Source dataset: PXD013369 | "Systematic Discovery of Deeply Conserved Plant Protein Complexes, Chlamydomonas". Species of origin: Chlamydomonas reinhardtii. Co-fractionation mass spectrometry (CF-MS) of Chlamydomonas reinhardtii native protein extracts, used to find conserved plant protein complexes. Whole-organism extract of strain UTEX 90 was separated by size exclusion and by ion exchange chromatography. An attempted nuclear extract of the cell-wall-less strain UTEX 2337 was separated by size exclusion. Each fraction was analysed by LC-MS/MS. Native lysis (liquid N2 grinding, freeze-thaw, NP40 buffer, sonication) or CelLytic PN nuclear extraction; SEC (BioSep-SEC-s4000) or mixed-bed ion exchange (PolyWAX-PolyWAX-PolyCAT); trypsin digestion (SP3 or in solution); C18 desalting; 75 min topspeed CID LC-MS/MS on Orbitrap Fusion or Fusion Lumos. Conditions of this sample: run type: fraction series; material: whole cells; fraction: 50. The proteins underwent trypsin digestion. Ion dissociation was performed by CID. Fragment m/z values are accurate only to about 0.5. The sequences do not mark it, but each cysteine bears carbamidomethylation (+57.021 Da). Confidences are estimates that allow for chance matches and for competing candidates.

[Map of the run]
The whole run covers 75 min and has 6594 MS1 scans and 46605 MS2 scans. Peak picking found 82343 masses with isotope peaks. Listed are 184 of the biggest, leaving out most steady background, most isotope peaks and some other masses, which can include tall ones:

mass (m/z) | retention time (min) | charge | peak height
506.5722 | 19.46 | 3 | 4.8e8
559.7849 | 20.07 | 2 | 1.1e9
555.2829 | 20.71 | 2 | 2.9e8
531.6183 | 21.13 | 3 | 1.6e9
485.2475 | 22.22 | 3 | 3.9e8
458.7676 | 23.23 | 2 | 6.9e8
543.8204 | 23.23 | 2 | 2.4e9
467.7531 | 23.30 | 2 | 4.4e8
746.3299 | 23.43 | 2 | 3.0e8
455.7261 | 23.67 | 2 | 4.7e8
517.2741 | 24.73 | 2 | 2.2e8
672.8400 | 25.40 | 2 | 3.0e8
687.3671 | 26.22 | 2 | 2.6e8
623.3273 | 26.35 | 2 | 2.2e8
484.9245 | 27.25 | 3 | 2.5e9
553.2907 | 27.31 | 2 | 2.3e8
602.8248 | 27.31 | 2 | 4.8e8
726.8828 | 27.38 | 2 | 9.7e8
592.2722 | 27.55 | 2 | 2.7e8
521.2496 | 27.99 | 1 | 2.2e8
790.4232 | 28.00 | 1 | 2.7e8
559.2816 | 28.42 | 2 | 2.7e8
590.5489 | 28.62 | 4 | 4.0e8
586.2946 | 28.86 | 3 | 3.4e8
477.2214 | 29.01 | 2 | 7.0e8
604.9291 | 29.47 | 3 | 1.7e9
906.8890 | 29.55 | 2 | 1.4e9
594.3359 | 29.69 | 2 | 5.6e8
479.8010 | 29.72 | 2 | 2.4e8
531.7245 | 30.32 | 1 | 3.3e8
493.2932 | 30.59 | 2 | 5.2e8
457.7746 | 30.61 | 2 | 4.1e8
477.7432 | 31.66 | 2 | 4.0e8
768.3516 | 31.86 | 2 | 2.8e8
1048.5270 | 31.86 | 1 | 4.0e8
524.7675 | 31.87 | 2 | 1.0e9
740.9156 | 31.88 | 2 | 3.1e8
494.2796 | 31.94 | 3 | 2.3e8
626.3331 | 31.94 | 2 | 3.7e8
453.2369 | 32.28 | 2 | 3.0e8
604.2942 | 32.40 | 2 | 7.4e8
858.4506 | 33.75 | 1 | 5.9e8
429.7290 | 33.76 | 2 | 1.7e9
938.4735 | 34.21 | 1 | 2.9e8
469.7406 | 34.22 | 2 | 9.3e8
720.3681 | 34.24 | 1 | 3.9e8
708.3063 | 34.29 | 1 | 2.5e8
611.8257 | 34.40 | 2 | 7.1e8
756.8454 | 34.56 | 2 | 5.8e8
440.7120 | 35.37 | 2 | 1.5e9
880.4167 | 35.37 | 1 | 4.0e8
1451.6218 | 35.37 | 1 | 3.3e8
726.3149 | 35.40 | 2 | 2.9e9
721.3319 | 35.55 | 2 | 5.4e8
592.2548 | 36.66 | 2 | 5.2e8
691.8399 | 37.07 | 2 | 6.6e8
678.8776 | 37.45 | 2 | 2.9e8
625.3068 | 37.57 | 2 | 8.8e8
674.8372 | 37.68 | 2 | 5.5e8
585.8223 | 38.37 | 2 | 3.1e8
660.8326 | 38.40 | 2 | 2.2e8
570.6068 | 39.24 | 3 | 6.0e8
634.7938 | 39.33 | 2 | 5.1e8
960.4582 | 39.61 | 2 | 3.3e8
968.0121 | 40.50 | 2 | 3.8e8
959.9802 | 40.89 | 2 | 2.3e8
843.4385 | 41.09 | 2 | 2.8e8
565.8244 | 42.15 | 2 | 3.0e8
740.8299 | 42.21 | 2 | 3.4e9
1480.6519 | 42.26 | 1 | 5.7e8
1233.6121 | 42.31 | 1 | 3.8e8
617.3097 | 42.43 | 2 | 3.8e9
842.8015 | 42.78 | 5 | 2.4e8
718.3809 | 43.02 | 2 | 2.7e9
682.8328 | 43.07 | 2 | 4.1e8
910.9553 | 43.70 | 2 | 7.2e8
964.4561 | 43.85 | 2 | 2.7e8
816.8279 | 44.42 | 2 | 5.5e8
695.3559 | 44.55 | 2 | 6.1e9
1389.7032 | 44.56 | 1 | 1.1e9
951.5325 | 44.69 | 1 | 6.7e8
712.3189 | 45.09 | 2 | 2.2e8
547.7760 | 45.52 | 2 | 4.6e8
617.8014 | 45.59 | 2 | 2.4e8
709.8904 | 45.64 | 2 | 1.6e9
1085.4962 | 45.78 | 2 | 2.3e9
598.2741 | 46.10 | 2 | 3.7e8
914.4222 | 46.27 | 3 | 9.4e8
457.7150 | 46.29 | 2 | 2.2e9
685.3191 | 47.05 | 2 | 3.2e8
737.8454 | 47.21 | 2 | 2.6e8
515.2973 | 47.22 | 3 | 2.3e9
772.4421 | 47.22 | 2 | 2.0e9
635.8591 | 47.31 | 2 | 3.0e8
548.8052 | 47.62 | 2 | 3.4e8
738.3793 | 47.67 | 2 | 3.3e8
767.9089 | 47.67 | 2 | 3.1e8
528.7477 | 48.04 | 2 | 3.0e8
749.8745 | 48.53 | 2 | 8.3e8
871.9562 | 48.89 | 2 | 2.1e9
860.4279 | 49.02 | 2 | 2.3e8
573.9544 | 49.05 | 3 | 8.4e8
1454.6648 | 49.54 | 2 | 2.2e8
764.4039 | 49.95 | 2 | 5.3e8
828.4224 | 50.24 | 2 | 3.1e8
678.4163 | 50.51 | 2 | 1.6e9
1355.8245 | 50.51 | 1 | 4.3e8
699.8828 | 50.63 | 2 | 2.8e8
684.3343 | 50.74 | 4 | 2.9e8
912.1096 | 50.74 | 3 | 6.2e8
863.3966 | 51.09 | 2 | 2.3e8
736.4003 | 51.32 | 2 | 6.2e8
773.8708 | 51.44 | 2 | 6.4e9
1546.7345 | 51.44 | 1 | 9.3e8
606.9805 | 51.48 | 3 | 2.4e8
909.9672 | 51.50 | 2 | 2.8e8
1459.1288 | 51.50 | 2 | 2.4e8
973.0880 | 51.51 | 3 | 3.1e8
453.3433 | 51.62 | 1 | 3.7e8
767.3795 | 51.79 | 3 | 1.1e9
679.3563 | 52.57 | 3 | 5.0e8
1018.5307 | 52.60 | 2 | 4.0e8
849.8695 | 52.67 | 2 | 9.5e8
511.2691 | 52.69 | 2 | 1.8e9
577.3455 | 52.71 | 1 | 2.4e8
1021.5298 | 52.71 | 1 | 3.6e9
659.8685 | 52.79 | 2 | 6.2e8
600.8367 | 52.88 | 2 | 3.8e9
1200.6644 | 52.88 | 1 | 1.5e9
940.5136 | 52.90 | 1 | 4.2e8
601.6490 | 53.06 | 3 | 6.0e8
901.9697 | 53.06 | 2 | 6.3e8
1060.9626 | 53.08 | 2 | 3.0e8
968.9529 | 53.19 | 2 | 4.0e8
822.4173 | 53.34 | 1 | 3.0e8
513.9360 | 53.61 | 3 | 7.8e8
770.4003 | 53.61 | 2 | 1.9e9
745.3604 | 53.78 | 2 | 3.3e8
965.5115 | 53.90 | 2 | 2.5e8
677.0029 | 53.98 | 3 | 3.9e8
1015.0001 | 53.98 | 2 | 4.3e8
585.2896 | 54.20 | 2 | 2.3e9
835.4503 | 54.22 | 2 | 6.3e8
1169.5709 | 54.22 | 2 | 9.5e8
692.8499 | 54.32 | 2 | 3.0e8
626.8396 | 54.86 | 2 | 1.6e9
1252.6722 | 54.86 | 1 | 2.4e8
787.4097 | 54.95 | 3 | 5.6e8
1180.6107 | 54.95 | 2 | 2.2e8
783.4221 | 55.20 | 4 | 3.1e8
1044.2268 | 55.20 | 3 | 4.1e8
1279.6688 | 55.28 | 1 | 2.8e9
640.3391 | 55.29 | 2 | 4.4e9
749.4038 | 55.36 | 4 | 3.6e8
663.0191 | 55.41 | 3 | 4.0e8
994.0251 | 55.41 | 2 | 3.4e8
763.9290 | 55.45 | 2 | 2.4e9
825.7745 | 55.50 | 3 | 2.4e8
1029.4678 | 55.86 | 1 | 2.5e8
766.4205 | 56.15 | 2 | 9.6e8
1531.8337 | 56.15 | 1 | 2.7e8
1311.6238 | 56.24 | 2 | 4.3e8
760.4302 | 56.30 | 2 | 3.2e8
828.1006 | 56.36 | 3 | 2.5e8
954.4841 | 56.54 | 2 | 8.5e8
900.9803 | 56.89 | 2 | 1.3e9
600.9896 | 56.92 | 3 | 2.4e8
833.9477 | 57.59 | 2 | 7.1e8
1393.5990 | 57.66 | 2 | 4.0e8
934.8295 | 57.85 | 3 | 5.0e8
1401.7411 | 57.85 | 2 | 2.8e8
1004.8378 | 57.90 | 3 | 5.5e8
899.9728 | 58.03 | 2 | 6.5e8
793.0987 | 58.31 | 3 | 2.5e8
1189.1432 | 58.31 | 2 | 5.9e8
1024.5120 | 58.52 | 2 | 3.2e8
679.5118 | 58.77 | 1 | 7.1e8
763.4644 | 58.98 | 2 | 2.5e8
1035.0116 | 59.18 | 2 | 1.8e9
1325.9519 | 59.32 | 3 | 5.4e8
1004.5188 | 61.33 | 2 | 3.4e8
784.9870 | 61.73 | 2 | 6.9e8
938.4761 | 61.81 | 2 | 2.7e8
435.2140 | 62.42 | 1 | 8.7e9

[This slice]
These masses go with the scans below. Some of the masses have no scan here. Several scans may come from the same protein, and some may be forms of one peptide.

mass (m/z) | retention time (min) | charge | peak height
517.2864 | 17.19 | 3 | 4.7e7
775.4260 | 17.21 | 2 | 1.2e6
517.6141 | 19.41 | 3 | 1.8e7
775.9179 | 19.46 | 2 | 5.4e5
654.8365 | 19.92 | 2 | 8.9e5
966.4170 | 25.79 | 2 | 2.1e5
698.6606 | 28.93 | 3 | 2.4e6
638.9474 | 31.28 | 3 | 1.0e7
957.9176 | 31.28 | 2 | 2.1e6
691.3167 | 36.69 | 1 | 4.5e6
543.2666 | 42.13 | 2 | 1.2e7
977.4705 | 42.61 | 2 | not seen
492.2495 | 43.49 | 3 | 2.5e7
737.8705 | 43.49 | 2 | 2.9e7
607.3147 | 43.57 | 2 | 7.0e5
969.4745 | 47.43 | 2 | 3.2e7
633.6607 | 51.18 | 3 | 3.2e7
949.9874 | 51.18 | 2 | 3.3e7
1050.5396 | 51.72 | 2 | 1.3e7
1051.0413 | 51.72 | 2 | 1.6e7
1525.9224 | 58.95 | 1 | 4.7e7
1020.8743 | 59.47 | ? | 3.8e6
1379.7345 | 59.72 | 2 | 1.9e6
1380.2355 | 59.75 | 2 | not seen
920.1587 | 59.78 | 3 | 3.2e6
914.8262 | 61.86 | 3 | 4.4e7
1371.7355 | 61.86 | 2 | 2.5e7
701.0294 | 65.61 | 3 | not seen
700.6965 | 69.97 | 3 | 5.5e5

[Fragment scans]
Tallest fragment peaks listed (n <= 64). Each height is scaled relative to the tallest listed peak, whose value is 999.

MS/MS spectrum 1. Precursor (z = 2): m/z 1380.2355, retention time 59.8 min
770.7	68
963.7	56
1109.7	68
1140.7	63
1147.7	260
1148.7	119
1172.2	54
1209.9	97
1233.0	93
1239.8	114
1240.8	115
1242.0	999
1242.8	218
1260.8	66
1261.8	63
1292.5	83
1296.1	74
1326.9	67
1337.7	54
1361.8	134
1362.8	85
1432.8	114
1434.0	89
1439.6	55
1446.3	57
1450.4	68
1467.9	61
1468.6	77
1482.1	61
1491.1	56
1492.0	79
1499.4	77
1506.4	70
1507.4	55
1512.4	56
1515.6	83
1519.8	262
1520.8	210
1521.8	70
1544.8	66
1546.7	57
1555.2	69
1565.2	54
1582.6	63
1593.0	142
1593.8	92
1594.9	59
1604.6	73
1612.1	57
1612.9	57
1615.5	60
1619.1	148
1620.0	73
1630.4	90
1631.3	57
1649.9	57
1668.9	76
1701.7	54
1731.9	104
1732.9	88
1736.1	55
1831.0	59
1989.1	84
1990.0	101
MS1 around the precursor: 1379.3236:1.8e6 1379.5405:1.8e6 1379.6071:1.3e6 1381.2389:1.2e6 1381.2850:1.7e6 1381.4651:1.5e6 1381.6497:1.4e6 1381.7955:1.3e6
Best candidate: YLPPETQVVLVSATLPAEVLEM(ox)TNK as its M+1 isotope (confidence 90%)
Matched peaks:
1147.7 y10
1260.8 y11
1361.8 y12
1432.8 y13
1519.8 y14
1619.1 y15
1731.9 y16
1831.0 y17
1242.0 y23^2
1140.7 b10
1239.8 b11
1326.9 b12
1148.7 y10 iso1
1261.8 y11 iso1
1362.8 y12 iso1
1434.0 y13 iso1
1520.8 y14 iso1
1620.0 y15 iso1
1732.9 y16 iso1

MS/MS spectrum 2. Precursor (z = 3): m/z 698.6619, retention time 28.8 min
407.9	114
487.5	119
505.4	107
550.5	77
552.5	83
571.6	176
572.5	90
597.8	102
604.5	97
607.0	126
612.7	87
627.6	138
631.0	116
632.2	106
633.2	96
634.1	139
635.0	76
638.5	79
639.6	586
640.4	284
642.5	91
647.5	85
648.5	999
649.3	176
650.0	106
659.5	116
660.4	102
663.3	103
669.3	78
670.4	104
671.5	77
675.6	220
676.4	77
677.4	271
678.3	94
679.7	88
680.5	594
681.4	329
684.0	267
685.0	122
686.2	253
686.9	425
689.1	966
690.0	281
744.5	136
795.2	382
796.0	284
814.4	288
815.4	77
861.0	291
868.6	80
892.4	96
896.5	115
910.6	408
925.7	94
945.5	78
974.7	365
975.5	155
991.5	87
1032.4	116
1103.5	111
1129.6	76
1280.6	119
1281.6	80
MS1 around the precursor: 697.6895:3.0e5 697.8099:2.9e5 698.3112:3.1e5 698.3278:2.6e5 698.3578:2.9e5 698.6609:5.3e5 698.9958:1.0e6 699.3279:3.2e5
Best candidate: MRQNNFTVASMHGDMVQK (confidence 99%)
Matched peaks:
505.4 y4
677.4 y6
814.4 y7
407.9 y7^2
945.5 y8
1032.4 y9
1103.5 y10
552.5 y10^2
892.4 b7
991.5 b8
1280.6 b11
795.2 b14^2
861.0 b15^2
910.6 b16^2
974.7 b17^2
678.3 y6 iso1
815.4 y7 iso1
1281.6 b11 iso1

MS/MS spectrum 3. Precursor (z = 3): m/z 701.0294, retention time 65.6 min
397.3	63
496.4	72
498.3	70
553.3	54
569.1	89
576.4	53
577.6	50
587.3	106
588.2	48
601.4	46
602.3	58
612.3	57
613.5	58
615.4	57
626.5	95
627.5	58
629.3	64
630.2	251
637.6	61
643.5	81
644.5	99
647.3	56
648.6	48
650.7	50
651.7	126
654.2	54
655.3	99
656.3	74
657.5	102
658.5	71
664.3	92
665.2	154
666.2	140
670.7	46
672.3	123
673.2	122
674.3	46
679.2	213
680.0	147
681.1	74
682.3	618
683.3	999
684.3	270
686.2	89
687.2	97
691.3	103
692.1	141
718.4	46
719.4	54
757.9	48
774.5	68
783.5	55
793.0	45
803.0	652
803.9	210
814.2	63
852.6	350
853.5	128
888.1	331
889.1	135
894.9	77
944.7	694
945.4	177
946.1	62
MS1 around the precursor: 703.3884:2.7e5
Best candidate: VILAVGDFMNIQAHACVGGK as its M+1 isotope (confidence 75%)
Matched peaks:
643.5 y12^2
774.5 y14^2
803.0 y15^2
852.6 y16^2
888.1 y17^2
944.7 y18^2
630.2 y18^3
397.3 b4
496.4 b5
553.3 b6
587.3 b11^2
651.7 b12^2
687.2 b13^2

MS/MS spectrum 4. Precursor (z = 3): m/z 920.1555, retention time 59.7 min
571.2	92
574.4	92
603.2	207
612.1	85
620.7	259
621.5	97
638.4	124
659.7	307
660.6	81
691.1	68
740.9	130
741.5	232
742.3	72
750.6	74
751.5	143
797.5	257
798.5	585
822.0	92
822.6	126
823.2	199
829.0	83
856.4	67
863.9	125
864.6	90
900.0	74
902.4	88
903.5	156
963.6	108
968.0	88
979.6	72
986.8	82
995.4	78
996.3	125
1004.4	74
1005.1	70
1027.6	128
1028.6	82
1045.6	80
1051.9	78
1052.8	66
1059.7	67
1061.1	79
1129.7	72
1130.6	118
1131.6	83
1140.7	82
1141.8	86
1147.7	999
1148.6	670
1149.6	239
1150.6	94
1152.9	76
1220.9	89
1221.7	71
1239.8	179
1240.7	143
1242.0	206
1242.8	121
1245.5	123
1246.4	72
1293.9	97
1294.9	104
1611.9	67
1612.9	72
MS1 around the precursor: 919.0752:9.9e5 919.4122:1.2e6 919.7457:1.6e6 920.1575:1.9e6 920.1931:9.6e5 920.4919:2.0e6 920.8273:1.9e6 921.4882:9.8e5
Best candidate: YLPPETQVVLVSATLPAEVLEM(ox)TNK (confidence 90%)
Matched peaks:
638.4 y5
751.5 y6
979.6 y8
1147.7 y10
574.4 y10^2
1242.0 y23^2
1027.6 b9
1140.7 b10
1239.8 b11
1611.9 b15
1061.1 b20^2
1129.7 y10-H2O
1130.6 y10-NH3
797.5 b15-H2O^2
1028.6 b9 iso1
1131.6 y10-NH3 iso1
1148.6 y10 iso1
1240.7 b11 iso1
1612.9 b15 iso1

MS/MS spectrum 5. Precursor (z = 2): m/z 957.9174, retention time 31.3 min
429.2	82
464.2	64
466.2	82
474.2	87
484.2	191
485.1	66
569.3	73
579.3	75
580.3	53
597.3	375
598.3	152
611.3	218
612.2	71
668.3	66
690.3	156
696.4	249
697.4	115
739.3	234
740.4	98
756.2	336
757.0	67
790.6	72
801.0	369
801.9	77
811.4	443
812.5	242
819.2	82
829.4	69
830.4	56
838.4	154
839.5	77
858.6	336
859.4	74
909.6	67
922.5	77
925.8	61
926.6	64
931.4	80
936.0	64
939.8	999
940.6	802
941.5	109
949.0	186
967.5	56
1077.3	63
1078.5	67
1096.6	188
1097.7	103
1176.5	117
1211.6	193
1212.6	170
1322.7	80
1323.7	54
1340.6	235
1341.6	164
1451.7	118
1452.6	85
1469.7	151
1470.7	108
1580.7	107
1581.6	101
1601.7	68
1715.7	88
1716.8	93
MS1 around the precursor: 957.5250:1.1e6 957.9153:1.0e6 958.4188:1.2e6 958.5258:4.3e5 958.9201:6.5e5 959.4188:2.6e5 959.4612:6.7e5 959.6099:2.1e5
Best candidate: AQDMEEDEEVKFETSK (confidence 99%)
Matched peaks:
464.2 y4
611.3 y5
739.3 y6
838.4 y7
967.5 y8
484.2 y8^2
1096.6 y9
1211.6 y10
1340.6 y11
1469.7 y12
801.0 y13^2
1715.7 y14
858.6 y14^2
922.5 y15^2
819.2 b7
1077.3 b9
1176.5 b10
1580.7 b13
1078.5 y9-H2O
597.3 y10-H2O^2
1322.7 y11-H2O
429.2 b4-NH3
1451.7 b12 or y12-H2O
949.0 precursor-H2O^2
612.2 y5 iso1
740.4 y6 iso1
839.5 y7 iso1
1097.7 y9 iso1
1212.6 y10 iso1
1341.6 y11 iso1
1470.7 y12 iso1
1581.6 b13 iso1
1716.8 y14 iso1

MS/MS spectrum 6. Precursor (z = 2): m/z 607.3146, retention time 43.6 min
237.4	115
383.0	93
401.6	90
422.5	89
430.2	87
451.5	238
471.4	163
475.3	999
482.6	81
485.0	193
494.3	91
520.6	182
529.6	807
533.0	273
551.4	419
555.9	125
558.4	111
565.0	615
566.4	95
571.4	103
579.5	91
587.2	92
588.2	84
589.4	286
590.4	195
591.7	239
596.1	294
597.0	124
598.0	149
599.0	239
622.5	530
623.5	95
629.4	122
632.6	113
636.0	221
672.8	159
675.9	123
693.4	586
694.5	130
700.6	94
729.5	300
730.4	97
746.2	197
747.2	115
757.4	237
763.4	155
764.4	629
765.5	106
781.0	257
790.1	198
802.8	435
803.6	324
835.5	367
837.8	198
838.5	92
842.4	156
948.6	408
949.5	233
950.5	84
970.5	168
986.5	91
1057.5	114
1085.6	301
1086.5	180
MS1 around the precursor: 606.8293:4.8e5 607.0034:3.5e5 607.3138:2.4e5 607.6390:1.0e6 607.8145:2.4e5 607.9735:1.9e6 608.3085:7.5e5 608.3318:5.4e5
Best candidate: KDQIYDIYR (confidence 90%)
Matched peaks:
451.5 y3
566.4 y4
729.5 y5
842.4 y6
970.5 y7
1085.6 y8
763.4 b6
730.4 y5 iso1
1086.5 y8 iso1

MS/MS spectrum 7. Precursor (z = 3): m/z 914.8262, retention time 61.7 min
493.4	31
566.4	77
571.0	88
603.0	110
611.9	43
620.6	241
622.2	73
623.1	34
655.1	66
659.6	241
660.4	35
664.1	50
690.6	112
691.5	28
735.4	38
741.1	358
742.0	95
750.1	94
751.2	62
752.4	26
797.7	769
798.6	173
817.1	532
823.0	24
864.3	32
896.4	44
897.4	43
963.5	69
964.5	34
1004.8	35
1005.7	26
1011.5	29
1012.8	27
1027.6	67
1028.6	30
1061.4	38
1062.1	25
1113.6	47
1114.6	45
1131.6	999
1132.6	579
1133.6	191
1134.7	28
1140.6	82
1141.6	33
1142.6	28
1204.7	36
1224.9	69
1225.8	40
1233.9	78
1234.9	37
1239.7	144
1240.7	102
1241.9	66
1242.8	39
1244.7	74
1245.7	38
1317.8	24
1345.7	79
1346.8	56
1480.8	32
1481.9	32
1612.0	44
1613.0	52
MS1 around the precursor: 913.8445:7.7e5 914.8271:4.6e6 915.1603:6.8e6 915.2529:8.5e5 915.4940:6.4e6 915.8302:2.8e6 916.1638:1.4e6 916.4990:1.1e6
Compared with scan 4, this peptide measures about 15.99 Da lighter. Shared peaks include that scan's b9, b10, b11 and b15. Shifted by that mass, divided by the ion's charge: scan 4's y5 to 622.2, y6 to 735.4, y8 to 963.5, y10 to 1131.6, y10^2 to 566.4.
Best candidate: YLPPETQVVLVSATLPAEVLEMTNK (confidence 90%)
Matched peaks:
493.4 y4
622.2 y5
735.4 y6
963.5 y8
1131.6 y10
566.4 y10^2
1244.7 y11
1345.7 y12
1233.9 y23^2
1027.6 b9
1140.6 b10
571.0 b10^2
1239.7 b11
620.6 b11^2
750.1 b14^2
1612.0 b15
1113.6 y10-H2O
690.6 b13-H2O^2
1480.8 b14-H2O
1481.9 b14-NH3
741.1 b14-H2O^2
797.7 b15-H2O^2
623.1 y5 iso1
964.5 y8 iso1
1028.6 b9 iso1
1132.6 y10 iso1
1141.6 b10 iso1
1240.7 b11 iso1
1245.7 y11 iso1
1346.8 y12 iso1
1613.0 b15 iso1

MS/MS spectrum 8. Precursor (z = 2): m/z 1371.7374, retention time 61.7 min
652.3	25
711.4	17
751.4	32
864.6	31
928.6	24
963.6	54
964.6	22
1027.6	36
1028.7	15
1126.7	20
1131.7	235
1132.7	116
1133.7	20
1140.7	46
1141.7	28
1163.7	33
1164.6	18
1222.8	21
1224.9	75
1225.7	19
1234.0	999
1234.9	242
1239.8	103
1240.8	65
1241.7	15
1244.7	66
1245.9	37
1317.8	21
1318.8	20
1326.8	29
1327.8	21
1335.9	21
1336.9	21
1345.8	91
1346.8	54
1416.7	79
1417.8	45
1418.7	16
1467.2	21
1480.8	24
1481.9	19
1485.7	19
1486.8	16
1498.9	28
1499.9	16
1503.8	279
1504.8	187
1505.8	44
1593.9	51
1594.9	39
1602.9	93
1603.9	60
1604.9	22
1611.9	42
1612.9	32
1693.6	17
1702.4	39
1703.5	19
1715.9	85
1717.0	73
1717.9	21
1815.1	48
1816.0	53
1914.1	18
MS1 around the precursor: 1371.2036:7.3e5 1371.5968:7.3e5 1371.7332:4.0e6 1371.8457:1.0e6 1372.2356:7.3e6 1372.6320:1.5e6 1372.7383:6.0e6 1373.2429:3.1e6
The same neutral mass as scan 7, at another charge and at about the same time. The peaks in common include scan 7's b10, b11, b15, y8, y10, y11, y12 and y23^2.
Best candidate: YLPPETQVVLVSATLPAEVLEMTNK (confidence 90%)
Matched peaks:
963.6 y8
1131.7 y10
1244.7 y11
1345.8 y12
1416.7 y13
1503.8 y14
1602.9 y15
1715.9 y16
1815.1 y17
1234.0 y23^2
928.6 b8
1027.6 b9
1140.7 b10
1239.8 b11
1326.8 b12
1498.9 b14
1611.9 b15
1222.8 b11-NH3
1480.8 b14-H2O
1593.9 b15-H2O
964.6 y8 iso1
1028.7 b9 iso1
1132.7 y10 iso1
1141.7 b10 iso1
1240.8 b11 iso1
1245.9 y11 iso1
1346.8 y12 iso1
1417.8 y13 iso1
1499.9 b14 iso1
1504.8 y14 iso1
1603.9 y15 iso1
1612.9 b15 iso1
1717.0 y16 iso1
1816.0 y17 iso1

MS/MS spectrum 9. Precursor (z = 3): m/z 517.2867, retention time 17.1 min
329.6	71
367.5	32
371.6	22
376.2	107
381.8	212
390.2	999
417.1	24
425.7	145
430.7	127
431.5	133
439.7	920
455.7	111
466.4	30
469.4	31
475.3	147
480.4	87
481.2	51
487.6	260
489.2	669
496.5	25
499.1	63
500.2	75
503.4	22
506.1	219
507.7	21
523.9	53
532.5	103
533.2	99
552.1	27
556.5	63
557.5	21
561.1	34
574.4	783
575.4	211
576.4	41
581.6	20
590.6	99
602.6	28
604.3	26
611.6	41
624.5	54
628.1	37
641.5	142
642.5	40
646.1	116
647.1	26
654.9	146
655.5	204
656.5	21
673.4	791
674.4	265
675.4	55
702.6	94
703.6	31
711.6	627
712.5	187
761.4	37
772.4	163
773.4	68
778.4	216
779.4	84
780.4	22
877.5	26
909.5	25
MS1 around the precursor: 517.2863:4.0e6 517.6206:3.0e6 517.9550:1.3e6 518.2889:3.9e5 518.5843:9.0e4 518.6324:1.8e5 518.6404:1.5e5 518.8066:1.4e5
Best candidate: KLENGVHVVSGTPGR (confidence 99%)
Matched peaks:
487.6 y5
574.4 y6
673.4 y7
772.4 y8
909.5 y9
455.7 y9^2
590.6 y12^2
654.9 y13^2
711.6 y14^2
641.5 b6
778.4 b7
877.5 b8
439.7 b8^2
489.2 b9^2
532.5 b10^2
611.6 b12^2
702.6 y14-H2O^2
624.5 b6-NH3
575.4 y6 iso1
642.5 b6 iso1
674.4 y7 iso1
773.4 y8 iso1
779.4 b7 iso1

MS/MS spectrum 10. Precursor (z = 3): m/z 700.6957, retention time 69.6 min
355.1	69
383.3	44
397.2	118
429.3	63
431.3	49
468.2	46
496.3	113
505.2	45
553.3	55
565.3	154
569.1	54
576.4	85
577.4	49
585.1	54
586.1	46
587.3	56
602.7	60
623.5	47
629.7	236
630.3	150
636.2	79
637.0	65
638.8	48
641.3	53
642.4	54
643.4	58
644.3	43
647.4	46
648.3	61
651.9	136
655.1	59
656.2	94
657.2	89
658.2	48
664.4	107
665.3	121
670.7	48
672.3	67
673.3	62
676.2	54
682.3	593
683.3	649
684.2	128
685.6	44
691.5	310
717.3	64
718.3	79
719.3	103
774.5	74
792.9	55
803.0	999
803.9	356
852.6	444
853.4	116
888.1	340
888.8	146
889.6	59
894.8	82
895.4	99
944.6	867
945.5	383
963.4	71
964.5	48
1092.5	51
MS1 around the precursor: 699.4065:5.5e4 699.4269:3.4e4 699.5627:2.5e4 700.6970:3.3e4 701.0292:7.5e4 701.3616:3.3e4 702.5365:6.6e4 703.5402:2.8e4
Best candidate: VILAVGDFMNIQAHACVGGK (confidence 90%)
Matched peaks:
643.4 y12^2
774.5 y14^2
803.0 y15^2
852.6 y16^2
888.1 y17^2
944.6 y18^2
630.3 y18^3
397.2 b4
496.3 b5
553.3 b6

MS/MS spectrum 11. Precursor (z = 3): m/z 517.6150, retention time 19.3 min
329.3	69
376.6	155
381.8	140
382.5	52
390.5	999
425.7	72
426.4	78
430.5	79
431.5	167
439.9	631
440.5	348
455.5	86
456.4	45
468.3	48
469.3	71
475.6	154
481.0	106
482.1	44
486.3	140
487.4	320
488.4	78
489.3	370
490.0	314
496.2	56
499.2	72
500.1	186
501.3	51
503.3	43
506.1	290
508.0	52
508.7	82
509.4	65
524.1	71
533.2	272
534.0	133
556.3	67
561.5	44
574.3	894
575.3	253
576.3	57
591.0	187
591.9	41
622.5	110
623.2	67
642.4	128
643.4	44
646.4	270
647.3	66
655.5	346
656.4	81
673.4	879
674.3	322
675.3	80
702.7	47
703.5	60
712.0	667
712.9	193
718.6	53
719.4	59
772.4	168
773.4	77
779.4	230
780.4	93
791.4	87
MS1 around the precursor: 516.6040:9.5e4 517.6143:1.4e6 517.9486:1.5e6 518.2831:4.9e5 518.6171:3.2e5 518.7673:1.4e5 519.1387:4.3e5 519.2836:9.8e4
Against scan 9, this peptide measures about 0.98 Da heavier. The peaks in common include scan 9's b9^2, y5, y6, y7, y8, y9^2, y12^2 and y14^2.
Best candidate: KLEN(deam)GVHVVSGTPGR (confidence 95%)
Matched peaks:
487.4 y5
574.3 y6
673.4 y7
772.4 y8
455.5 y9^2
591.0 y12^2
655.5 y13^2
712.0 y14^2
486.3 b4
642.4 b6
779.4 b7
390.5 b7^2
439.9 b8^2
489.3 b9^2
561.5 b11^2
556.3 y6-H2O
533.2 y11^2 or b10^2
488.4 y5 iso1
575.3 y6 iso1
643.4 b6 iso1
674.3 y7 iso1
773.4 y8 iso1
780.4 b7 iso1

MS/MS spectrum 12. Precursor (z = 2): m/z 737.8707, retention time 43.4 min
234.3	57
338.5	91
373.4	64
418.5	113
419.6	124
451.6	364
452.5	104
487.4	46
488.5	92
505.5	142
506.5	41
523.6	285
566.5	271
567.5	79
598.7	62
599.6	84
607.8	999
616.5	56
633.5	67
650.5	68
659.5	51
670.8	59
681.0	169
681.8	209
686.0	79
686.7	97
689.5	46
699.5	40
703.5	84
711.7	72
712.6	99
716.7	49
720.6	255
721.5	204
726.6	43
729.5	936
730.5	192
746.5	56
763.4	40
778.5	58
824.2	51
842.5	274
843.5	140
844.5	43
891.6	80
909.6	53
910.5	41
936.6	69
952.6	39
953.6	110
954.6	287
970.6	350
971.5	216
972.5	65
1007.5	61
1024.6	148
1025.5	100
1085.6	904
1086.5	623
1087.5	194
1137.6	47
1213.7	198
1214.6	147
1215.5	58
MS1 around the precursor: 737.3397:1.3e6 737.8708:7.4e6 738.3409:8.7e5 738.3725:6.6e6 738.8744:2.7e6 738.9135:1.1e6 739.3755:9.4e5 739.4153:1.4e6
Compared with scan 6, this peptide measures about 261.11 Da heavier. Shared peaks include that scan's y3, y4, y5, y6, y7 and y8. Shifted by that mass: scan 6's b6 to 1024.6 (b8 here).
Best candidate: NFKDQIYDIYR (confidence 99%)
Matched peaks:
338.5 y2
451.6 y3
566.5 y4
729.5 y5
842.5 y6
970.6 y7
1085.6 y8
1213.7 y9
681.0 y10^2
505.5 b4
633.5 b5
746.5 b6
909.6 b7
1024.6 b8
1137.6 b9
952.6 y7-H2O
953.6 y7-NH3
373.4 b3-NH3
487.4 b4-H2O
616.5 b5-NH3
891.6 b7-H2O
1007.5 b8-NH3
234.3 a2
452.5 y3 iso1
506.5 b4 iso1
567.5 y4 iso1
730.5 y5 iso1
843.5 y6 iso1
971.5 y7 iso1
1025.5 b8 iso1
1086.5 y8 iso1
1214.6 y9 iso1

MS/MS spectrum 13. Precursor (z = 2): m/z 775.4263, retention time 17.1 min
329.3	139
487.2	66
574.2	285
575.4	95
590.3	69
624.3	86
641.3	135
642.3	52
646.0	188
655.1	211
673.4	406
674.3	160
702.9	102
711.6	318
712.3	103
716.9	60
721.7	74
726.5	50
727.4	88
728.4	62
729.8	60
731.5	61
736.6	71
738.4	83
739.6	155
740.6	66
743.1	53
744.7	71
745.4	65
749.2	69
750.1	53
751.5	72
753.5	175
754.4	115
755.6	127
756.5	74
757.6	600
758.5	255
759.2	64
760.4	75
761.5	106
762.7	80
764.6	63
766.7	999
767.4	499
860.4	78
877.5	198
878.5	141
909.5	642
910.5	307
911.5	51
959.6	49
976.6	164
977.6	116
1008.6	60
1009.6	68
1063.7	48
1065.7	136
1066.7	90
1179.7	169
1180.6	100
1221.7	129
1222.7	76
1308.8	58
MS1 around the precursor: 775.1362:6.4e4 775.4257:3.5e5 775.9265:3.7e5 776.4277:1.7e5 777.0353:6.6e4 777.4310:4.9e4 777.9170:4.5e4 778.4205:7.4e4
The same neutral mass as scan 9, at another charge and at about the same time. The peaks in common include scan 9's b8, y5, y6, y7, y9, y12^2, y13^2 and y14^2.
Best candidate: KLENGVHVVSGTPGR (confidence 99%)
Matched peaks:
329.3 y3
487.2 y5
574.2 y6
673.4 y7
909.5 y9
1008.6 y10
1065.7 y11
1179.7 y12
590.3 y12^2
655.1 y13^2
711.6 y14^2
641.3 b6
877.5 b8
976.6 b9
1063.7 b10
1221.7 b12
646.0 y13-H2O^2
624.3 b6-NH3
760.4 b7-H2O
761.5 b7-NH3
860.4 b8-NH3
959.6 b9-NH3
766.7 precursor-H2O^2
575.4 y6 iso1
642.3 b6 iso1
674.3 y7 iso1
878.5 b8 iso1
910.5 y9 iso1
977.6 b9 iso1
1066.7 y11 iso1
1180.6 y12 iso1
1222.7 b12 iso1

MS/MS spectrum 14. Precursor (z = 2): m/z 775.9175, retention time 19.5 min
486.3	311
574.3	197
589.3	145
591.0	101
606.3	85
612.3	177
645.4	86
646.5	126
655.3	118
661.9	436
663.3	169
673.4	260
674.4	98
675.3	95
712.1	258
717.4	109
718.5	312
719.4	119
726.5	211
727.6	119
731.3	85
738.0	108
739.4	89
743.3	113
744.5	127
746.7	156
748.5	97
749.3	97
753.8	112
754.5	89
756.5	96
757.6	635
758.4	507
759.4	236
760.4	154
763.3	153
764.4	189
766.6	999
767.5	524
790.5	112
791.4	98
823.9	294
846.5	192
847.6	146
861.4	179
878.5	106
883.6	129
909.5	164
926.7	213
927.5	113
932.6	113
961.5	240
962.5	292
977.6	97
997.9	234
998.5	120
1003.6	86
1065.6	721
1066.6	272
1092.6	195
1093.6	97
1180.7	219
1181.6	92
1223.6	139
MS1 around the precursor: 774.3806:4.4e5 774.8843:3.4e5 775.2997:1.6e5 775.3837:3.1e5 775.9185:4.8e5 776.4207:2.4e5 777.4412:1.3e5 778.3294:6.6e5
The same neutral mass as scan 11, in a different charge state and at about the same time. Recurring here: scan 11's b4, y6, y7, y12^2 and y14^2.
Best candidate: KLEN(deam)GVHVVSGTPGR (confidence 98%)
Matched peaks:
574.3 y6
673.4 y7
909.5 y9
1065.6 y11
1180.7 y12
591.0 y12^2
712.1 y14^2
486.3 b4
878.5 b8
977.6 b9
766.6 precursor-H2O^2
674.4 y7 iso1
1066.6 y11 iso1
1181.6 y12 iso1

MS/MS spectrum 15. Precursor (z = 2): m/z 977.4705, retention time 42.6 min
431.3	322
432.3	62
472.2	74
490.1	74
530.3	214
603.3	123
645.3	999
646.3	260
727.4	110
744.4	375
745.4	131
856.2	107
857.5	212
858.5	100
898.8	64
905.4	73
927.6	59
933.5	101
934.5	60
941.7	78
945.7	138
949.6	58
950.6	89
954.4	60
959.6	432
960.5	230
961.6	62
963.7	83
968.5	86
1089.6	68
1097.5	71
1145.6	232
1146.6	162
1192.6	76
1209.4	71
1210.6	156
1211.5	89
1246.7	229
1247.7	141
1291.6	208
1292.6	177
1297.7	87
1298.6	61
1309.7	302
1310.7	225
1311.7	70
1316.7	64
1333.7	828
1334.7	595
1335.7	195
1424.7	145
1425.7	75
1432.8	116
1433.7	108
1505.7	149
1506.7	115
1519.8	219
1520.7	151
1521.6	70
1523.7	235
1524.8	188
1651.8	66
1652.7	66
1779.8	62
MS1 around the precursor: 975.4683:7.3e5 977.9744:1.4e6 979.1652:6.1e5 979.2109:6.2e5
Best candidate: SSM(ox)ISVSTCQLVDVQQR (confidence 99%)
Matched peaks:
431.3 y3
530.3 y4
645.3 y5
744.4 y6
857.5 y7
1145.6 y9
1246.7 y10
1333.7 y11
1432.8 y12
1519.8 y13
1097.5 b10
1210.6 b11
1309.7 b12
1424.7 b13
1523.7 b14
1651.8 b15
727.4 y6-NH3
1316.7 y11-NH3
603.3 b6-H2O
1192.6 b11-H2O
1291.6 b12-H2O
1505.7 b14-H2O
432.3 y3 iso1
646.3 y5 iso1
745.4 y6 iso1
858.5 y7 iso1
1146.6 y9 iso1
1211.5 b11 iso1
1247.7 y10 iso1
1310.7 b12 iso1
1334.7 y11 iso1
1425.7 b13 iso1
1433.7 y12 iso1
1520.7 y13 iso1
1524.8 b14 iso1
1652.7 b15 iso1

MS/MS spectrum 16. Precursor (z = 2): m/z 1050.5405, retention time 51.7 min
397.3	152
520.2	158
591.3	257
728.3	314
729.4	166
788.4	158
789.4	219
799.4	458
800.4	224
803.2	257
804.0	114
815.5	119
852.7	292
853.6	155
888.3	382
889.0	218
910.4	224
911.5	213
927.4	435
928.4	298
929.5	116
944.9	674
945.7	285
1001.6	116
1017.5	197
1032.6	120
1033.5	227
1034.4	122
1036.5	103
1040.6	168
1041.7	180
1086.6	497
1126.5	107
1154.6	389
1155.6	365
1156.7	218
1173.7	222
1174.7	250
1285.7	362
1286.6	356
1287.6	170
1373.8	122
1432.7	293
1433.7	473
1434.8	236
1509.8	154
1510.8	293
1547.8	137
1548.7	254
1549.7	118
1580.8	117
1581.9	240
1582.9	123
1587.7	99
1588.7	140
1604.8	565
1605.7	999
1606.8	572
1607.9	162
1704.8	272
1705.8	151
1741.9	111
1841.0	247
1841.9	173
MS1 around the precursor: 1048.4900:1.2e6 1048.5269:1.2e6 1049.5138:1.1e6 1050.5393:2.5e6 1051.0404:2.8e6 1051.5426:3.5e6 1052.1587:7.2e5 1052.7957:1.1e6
The same neutral mass as scan 10, in a different charge state, but 18 min earlier. Recurring here: that scan's b4, y17^2 and y18^2.
Best candidate: VILAVGDFMNIQAHACVGGK (confidence 99%)
Matched peaks:
520.2 y5
591.3 y6
728.3 y7
799.4 y8
927.4 y9
1040.6 y10
1154.6 y11
1285.7 y12
1432.7 y13
1547.8 y14
1604.8 y15
888.3 y17^2
944.9 y18^2
397.3 b4
815.5 b8
1173.7 b11
1509.8 b14
1580.8 b15
910.4 y9-NH3
1587.7 y15-NH3
1041.7 precursor-H2O^2
729.4 y7 iso1
800.4 y8 iso1
1286.6 y12 iso1

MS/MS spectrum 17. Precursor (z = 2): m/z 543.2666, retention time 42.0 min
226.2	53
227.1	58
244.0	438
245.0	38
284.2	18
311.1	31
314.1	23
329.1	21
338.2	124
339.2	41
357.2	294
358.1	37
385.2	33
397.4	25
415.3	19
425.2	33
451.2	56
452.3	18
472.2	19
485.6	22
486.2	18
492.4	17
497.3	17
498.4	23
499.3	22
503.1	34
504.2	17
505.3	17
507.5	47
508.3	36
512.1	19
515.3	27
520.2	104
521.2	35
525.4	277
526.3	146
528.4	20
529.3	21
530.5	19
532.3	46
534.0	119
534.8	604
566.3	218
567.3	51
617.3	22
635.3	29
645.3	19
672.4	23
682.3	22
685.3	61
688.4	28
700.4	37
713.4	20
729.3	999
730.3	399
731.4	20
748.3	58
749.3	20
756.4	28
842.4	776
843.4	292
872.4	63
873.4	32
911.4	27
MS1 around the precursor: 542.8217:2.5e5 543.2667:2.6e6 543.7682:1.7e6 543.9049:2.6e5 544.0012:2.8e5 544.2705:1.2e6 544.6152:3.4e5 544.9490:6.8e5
Relative to scan 6, the neutral mass is about 128.10 Da lighter. The peaks in common include that scan's y3, y4, y5 and y6. Moved by the same mass: that scan's b6 to 635.3 (b5 here).
Best candidate: DQIYDIYR (confidence 99%)
Matched peaks:
338.2 y2
451.2 y3
566.3 y4
729.3 y5
842.4 y6
244.0 b2
357.2 b3
520.2 b4
635.3 b5
748.3 b6
911.4 b7
226.2 b2-H2O
227.1 b2-NH3
617.3 b5-H2O
329.1 a3
534.0 precursor-H2O^2
358.1 b3 iso1
452.3 y3 iso1
521.2 b4 iso1
567.3 y4 iso1
730.3 y5 iso1
749.3 b6 iso1
843.4 y6 iso1

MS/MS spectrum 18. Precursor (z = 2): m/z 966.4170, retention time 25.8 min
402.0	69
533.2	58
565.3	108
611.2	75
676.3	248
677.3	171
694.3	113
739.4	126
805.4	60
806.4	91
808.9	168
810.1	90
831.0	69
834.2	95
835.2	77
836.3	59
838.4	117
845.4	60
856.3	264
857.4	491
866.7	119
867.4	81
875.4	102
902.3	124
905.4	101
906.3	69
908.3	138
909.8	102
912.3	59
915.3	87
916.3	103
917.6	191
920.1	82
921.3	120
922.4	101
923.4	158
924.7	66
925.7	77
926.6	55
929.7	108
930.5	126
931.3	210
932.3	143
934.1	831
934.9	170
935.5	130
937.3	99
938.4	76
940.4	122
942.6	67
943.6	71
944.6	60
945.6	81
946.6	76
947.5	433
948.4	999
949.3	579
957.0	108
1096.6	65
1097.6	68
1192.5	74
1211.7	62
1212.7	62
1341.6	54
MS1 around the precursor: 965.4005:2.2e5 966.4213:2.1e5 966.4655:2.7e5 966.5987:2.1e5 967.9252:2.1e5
Best candidate: AQDM(ox)EEDEEVKFETSK as its M+1 isotope (confidence 99%)
Matched peaks:
611.2 y5
739.4 y6
838.4 y7
1096.6 y9
1211.7 y10
808.9 y13^2
866.7 y14^2
930.5 y15^2
1192.5 b10
857.4 y14-H2O^2
957.0 precursor-H2O^2

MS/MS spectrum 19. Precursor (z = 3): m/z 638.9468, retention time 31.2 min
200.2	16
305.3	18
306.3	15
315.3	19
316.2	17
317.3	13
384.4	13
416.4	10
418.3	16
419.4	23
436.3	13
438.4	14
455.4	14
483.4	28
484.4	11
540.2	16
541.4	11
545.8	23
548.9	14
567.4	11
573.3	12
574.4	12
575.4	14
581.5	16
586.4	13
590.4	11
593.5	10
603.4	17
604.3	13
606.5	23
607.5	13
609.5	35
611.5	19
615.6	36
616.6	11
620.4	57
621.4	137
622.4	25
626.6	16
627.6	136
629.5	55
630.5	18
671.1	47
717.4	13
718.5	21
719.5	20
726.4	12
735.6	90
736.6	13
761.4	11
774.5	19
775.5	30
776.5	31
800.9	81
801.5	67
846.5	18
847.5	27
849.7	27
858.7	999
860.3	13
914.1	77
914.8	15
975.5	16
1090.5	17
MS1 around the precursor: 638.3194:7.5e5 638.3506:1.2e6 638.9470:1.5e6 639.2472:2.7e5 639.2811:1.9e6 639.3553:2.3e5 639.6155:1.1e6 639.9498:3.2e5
Best candidate: AQDMEEDEEVKFETSK (confidence 99%)
Matched peaks:
606.5 y10^2
671.1 y11^2
735.6 y12^2
800.9 y13^2
858.7 y14^2
615.6 y15^3

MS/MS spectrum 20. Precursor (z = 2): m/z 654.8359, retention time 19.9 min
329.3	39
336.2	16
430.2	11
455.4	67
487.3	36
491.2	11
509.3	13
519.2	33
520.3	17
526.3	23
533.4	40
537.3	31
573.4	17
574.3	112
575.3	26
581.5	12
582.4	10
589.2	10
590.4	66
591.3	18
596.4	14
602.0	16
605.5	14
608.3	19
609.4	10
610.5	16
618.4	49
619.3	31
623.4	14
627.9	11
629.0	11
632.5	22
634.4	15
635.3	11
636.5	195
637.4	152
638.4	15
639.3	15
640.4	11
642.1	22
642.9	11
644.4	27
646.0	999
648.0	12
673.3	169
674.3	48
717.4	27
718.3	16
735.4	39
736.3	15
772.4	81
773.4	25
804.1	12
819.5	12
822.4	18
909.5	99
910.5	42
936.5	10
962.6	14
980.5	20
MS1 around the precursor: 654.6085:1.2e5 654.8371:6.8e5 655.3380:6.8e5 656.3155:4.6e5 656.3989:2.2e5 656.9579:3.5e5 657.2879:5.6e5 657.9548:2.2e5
Against scan 13, the neutral mass is about 241.18 Da lighter. Shared peaks include scan 13's y3, y5, y6, y7, y9 and y12^2. Shifted by that mass: scan 13's b9 to 735.4 (b7 here), b12 to 980.5 (b10 here).
Best candidate: ENGVHVVSGTPGR (confidence 99%)
Matched peaks:
329.3 y3
487.3 y5
574.3 y6
673.3 y7
772.4 y8
909.5 y9
455.4 y9^2
533.4 y11^2
590.4 y12^2
537.3 b5
735.4 b7
980.5 b10
519.2 b5-H2O
618.4 b6-H2O
717.4 b7-H2O
646.0 precursor-H2O^2
575.3 y6 iso1
674.3 y7 iso1
718.3 b7-H2O iso1
736.3 b7 iso1
773.4 y8 iso1
910.5 y9 iso1

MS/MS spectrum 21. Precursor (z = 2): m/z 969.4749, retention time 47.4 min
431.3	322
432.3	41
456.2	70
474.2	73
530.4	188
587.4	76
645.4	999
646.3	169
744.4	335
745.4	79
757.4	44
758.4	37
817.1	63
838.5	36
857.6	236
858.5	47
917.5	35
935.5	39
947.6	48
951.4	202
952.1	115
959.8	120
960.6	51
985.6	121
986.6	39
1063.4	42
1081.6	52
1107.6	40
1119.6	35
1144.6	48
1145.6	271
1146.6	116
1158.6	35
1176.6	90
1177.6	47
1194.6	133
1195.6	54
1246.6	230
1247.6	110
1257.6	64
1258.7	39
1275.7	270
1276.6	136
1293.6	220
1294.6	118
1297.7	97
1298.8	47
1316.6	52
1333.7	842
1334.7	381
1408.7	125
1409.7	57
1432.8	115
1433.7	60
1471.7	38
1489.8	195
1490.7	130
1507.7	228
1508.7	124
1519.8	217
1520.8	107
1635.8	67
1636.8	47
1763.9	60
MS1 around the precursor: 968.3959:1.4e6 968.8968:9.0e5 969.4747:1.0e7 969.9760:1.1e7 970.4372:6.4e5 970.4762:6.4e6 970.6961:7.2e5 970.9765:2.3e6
Relative to scan 15, the neutral mass is about 15.99 Da lighter. The peaks in common include that scan's y5, y6, y7, y9, y10, y11, y12 and y13. Shifted by that mass: scan 15's b10 to 1081.6, b11 to 1194.6, b12 to 1293.6, b13 to 1408.7, b14 to 1507.7.
Best candidate: SSMISVSTCQLVDVQQR (confidence 99%)
Matched peaks:
431.3 y3
530.4 y4
645.4 y5
744.4 y6
857.6 y7
985.6 y8
1145.6 y9
1246.6 y10
1333.7 y11
1432.8 y12
1519.8 y13
817.1 y14^2
1081.6 b10
1194.6 b11
1293.6 b12
1408.7 b13
1507.7 b14
1635.8 b15
1316.6 y11-NH3
587.4 b6-H2O
935.5 b9-H2O
1063.4 b10-H2O
1176.6 b11-H2O
1275.7 b12-H2O
1489.8 b14-H2O
960.6 precursor-H2O^2
432.3 y3 iso1
646.3 y5 iso1
745.4 y6 iso1
858.5 y7 iso1
986.6 y8 iso1
1146.6 y9 iso1
1195.6 b11 iso1
1247.6 y10 iso1
1294.6 b12 iso1
1334.7 y11 iso1
1409.7 b13 iso1
1433.7 y12 iso1
1508.7 b14 iso1
1520.8 y13 iso1
1636.8 b15 iso1

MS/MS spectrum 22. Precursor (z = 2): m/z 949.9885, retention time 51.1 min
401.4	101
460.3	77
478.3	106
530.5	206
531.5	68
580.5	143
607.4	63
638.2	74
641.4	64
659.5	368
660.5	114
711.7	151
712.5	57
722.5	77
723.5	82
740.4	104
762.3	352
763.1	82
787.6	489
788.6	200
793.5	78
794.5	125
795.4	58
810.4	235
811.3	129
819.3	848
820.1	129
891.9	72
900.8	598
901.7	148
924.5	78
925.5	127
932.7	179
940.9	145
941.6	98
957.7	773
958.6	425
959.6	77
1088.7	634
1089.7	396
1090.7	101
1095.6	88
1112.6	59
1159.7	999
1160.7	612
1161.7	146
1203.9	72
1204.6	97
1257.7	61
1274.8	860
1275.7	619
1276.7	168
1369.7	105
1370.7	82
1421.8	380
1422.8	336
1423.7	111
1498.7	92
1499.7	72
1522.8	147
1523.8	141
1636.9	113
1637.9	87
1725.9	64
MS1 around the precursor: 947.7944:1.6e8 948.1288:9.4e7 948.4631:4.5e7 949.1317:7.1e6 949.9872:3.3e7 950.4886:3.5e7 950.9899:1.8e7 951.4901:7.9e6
Best candidate: VYNTFDAMGLKEELLR (confidence 99%)
Matched peaks:
401.4 y3
530.5 y4
659.5 y5
787.6 y6
957.7 y8
1088.7 y9
1159.7 y10
580.5 y10^2
1274.8 y11
638.2 y11^2
1421.8 y12
711.7 y12^2
1522.8 y13
762.3 y13^2
1636.9 y14
819.3 y14^2
478.3 b4
740.4 b6
1112.6 b10
1369.7 b12
1498.7 b13
641.4 y5-H2O
1257.7 y11-NH3
460.3 b4-H2O
607.4 b5-H2O
722.5 b6-H2O
723.5 b6-NH3
793.5 b7-H2O
794.5 b7-NH3
924.5 b8-H2O
925.5 b8-NH3
1095.6 b10-NH3
900.8 y7 or y15^2
940.9 precursor-H2O^2
531.5 y4 iso1
660.5 y5 iso1
788.6 y6 iso1
795.4 b7-NH3 iso1
958.6 y8 iso1
1089.7 y9 iso1
1160.7 y10 iso1
1275.7 y11 iso1
1370.7 b12 iso1
1422.8 y12 iso1
1499.7 b13 iso1
1523.8 y13 iso1
1637.9 y14 iso1

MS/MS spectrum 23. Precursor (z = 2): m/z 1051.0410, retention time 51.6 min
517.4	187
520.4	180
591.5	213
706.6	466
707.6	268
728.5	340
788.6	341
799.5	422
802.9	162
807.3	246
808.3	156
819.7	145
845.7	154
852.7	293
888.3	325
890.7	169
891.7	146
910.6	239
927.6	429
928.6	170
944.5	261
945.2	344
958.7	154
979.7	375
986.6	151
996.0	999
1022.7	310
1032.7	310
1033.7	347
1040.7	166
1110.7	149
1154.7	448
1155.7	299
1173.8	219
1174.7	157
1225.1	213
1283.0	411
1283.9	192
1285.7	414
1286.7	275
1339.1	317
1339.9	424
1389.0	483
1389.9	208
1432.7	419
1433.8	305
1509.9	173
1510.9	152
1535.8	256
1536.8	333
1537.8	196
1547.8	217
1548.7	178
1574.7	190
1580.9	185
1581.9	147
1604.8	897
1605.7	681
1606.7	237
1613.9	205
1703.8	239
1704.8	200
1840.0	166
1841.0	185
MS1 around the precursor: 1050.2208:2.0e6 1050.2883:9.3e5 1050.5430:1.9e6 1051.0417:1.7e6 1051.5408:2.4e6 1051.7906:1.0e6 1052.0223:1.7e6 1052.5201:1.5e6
Best candidate: VILAVGDFMNIQAHACVGGK as its M+1 isotope (confidence 99%)
Matched peaks:
520.4 y5
591.5 y6
728.5 y7
799.5 y8
927.6 y9
1040.7 y10
1154.7 y11
1285.7 y12
1432.7 y13
1547.8 y14
1604.8 y15
802.9 y15^2
1703.8 y16
852.7 y16^2
888.3 y17^2
944.5 y18^2
1173.8 b11
1509.9 b14
1580.9 b15
1840.0 b17
910.6 y9-NH3
1174.7 b11 iso1
1286.7 y12 iso1
1433.8 y13 iso1
1510.9 b14 iso1
1548.7 y14 iso1
1581.9 b15 iso1
1605.7 y15 iso1
1704.8 y16 iso1
1841.0 b17 iso1

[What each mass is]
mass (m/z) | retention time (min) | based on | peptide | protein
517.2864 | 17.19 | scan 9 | KLENGVHVVSGTPGR | RNA helicase (A0A2K3DZM1)
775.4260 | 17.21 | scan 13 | KLENGVHVVSGTPGR | RNA helicase (A0A2K3DZM1)
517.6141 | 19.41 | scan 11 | KLEN(deam)GVHVVSGTPGR | RNA helicase (A0A2K3DZM1)
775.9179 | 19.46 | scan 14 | KLEN(deam)GVHVVSGTPGR | RNA helicase (A0A2K3DZM1)
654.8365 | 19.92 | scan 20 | ENGVHVVSGTPGR | RNA helicase (A0A2K3DZM1)
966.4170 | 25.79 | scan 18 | AQDM(ox)EEDEEVKFETSK as its M+1 isotope | RNA helicase (A0A2K3DZM1)
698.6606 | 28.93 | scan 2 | MRQNNFTVASMHGDMVQK | RNA helicase (A0A2K3DZM1)
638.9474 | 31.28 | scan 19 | AQDMEEDEEVKFETSK | RNA helicase (A0A2K3DZM1)
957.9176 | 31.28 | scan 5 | AQDMEEDEEVKFETSK | RNA helicase (A0A2K3DZM1)
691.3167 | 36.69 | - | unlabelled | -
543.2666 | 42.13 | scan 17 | DQIYDIYR | RNA helicase (A0A2K3DZM1)
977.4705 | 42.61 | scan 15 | SSM(ox)ISVSTCQLVDVQQR | RNA helicase (A0A2K3DZM1)
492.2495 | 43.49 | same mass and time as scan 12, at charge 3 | NFKDQIYDIYR | RNA helicase (A0A2K3DZM1)
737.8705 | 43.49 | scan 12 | NFKDQIYDIYR | RNA helicase (A0A2K3DZM1)
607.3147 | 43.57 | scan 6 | KDQIYDIYR | RNA helicase (A0A2K3DZM1)
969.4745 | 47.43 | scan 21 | SSMISVSTCQLVDVQQR | RNA helicase (A0A2K3DZM1)
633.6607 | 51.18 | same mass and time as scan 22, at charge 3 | VYNTFDAMGLKEELLR | RNA helicase (A0A2K3DZM1)
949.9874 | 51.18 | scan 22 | VYNTFDAMGLKEELLR | RNA helicase (A0A2K3DZM1)
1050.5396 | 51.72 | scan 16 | VILAVGDFMNIQAHACVGGK | RNA helicase (A0A2K3DZM1)
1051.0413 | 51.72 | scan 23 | VILAVGDFMNIQAHACVGGK as its M+1 isotope | RNA helicase (A0A2K3DZM1)
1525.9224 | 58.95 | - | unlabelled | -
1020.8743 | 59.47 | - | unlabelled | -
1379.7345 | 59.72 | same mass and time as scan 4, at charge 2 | YLPPETQVVLVSATLPAEVLEM(ox)TNK | RNA helicase (A0A2K3DZM1)
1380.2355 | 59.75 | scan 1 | YLPPETQVVLVSATLPAEVLEM(ox)TNK as its M+1 isotope | RNA helicase (A0A2K3DZM1)
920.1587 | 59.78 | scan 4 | YLPPETQVVLVSATLPAEVLEM(ox)TNK | RNA helicase (A0A2K3DZM1)
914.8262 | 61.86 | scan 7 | YLPPETQVVLVSATLPAEVLEMTNK | RNA helicase (A0A2K3DZM1)
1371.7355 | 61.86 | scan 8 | YLPPETQVVLVSATLPAEVLEMTNK | RNA helicase (A0A2K3DZM1)
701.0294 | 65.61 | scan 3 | VILAVGDFMNIQAHACVGGK as its M+1 isotope (uncertain) | RNA helicase (A0A2K3DZM1), if the peptide is right
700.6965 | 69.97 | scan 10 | VILAVGDFMNIQAHACVGGK | RNA helicase (A0A2K3DZM1)

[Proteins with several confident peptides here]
- Scans 1, 2, 4, 5, 6, 7, 8, 9, 10, 11, 12, 13, 14, 15, 16, 17, 18, 19, 20, 21, 22 and 23: 11 peptides of RNA helicase (CHLRE_03g199647v5, A0A2K3DZM1). These scans cover residues 5-20, 24-39, 77-93, 113-132, 140-154, 184-219 and 285-302 of its 399 residues. Scan 3 may belong here too.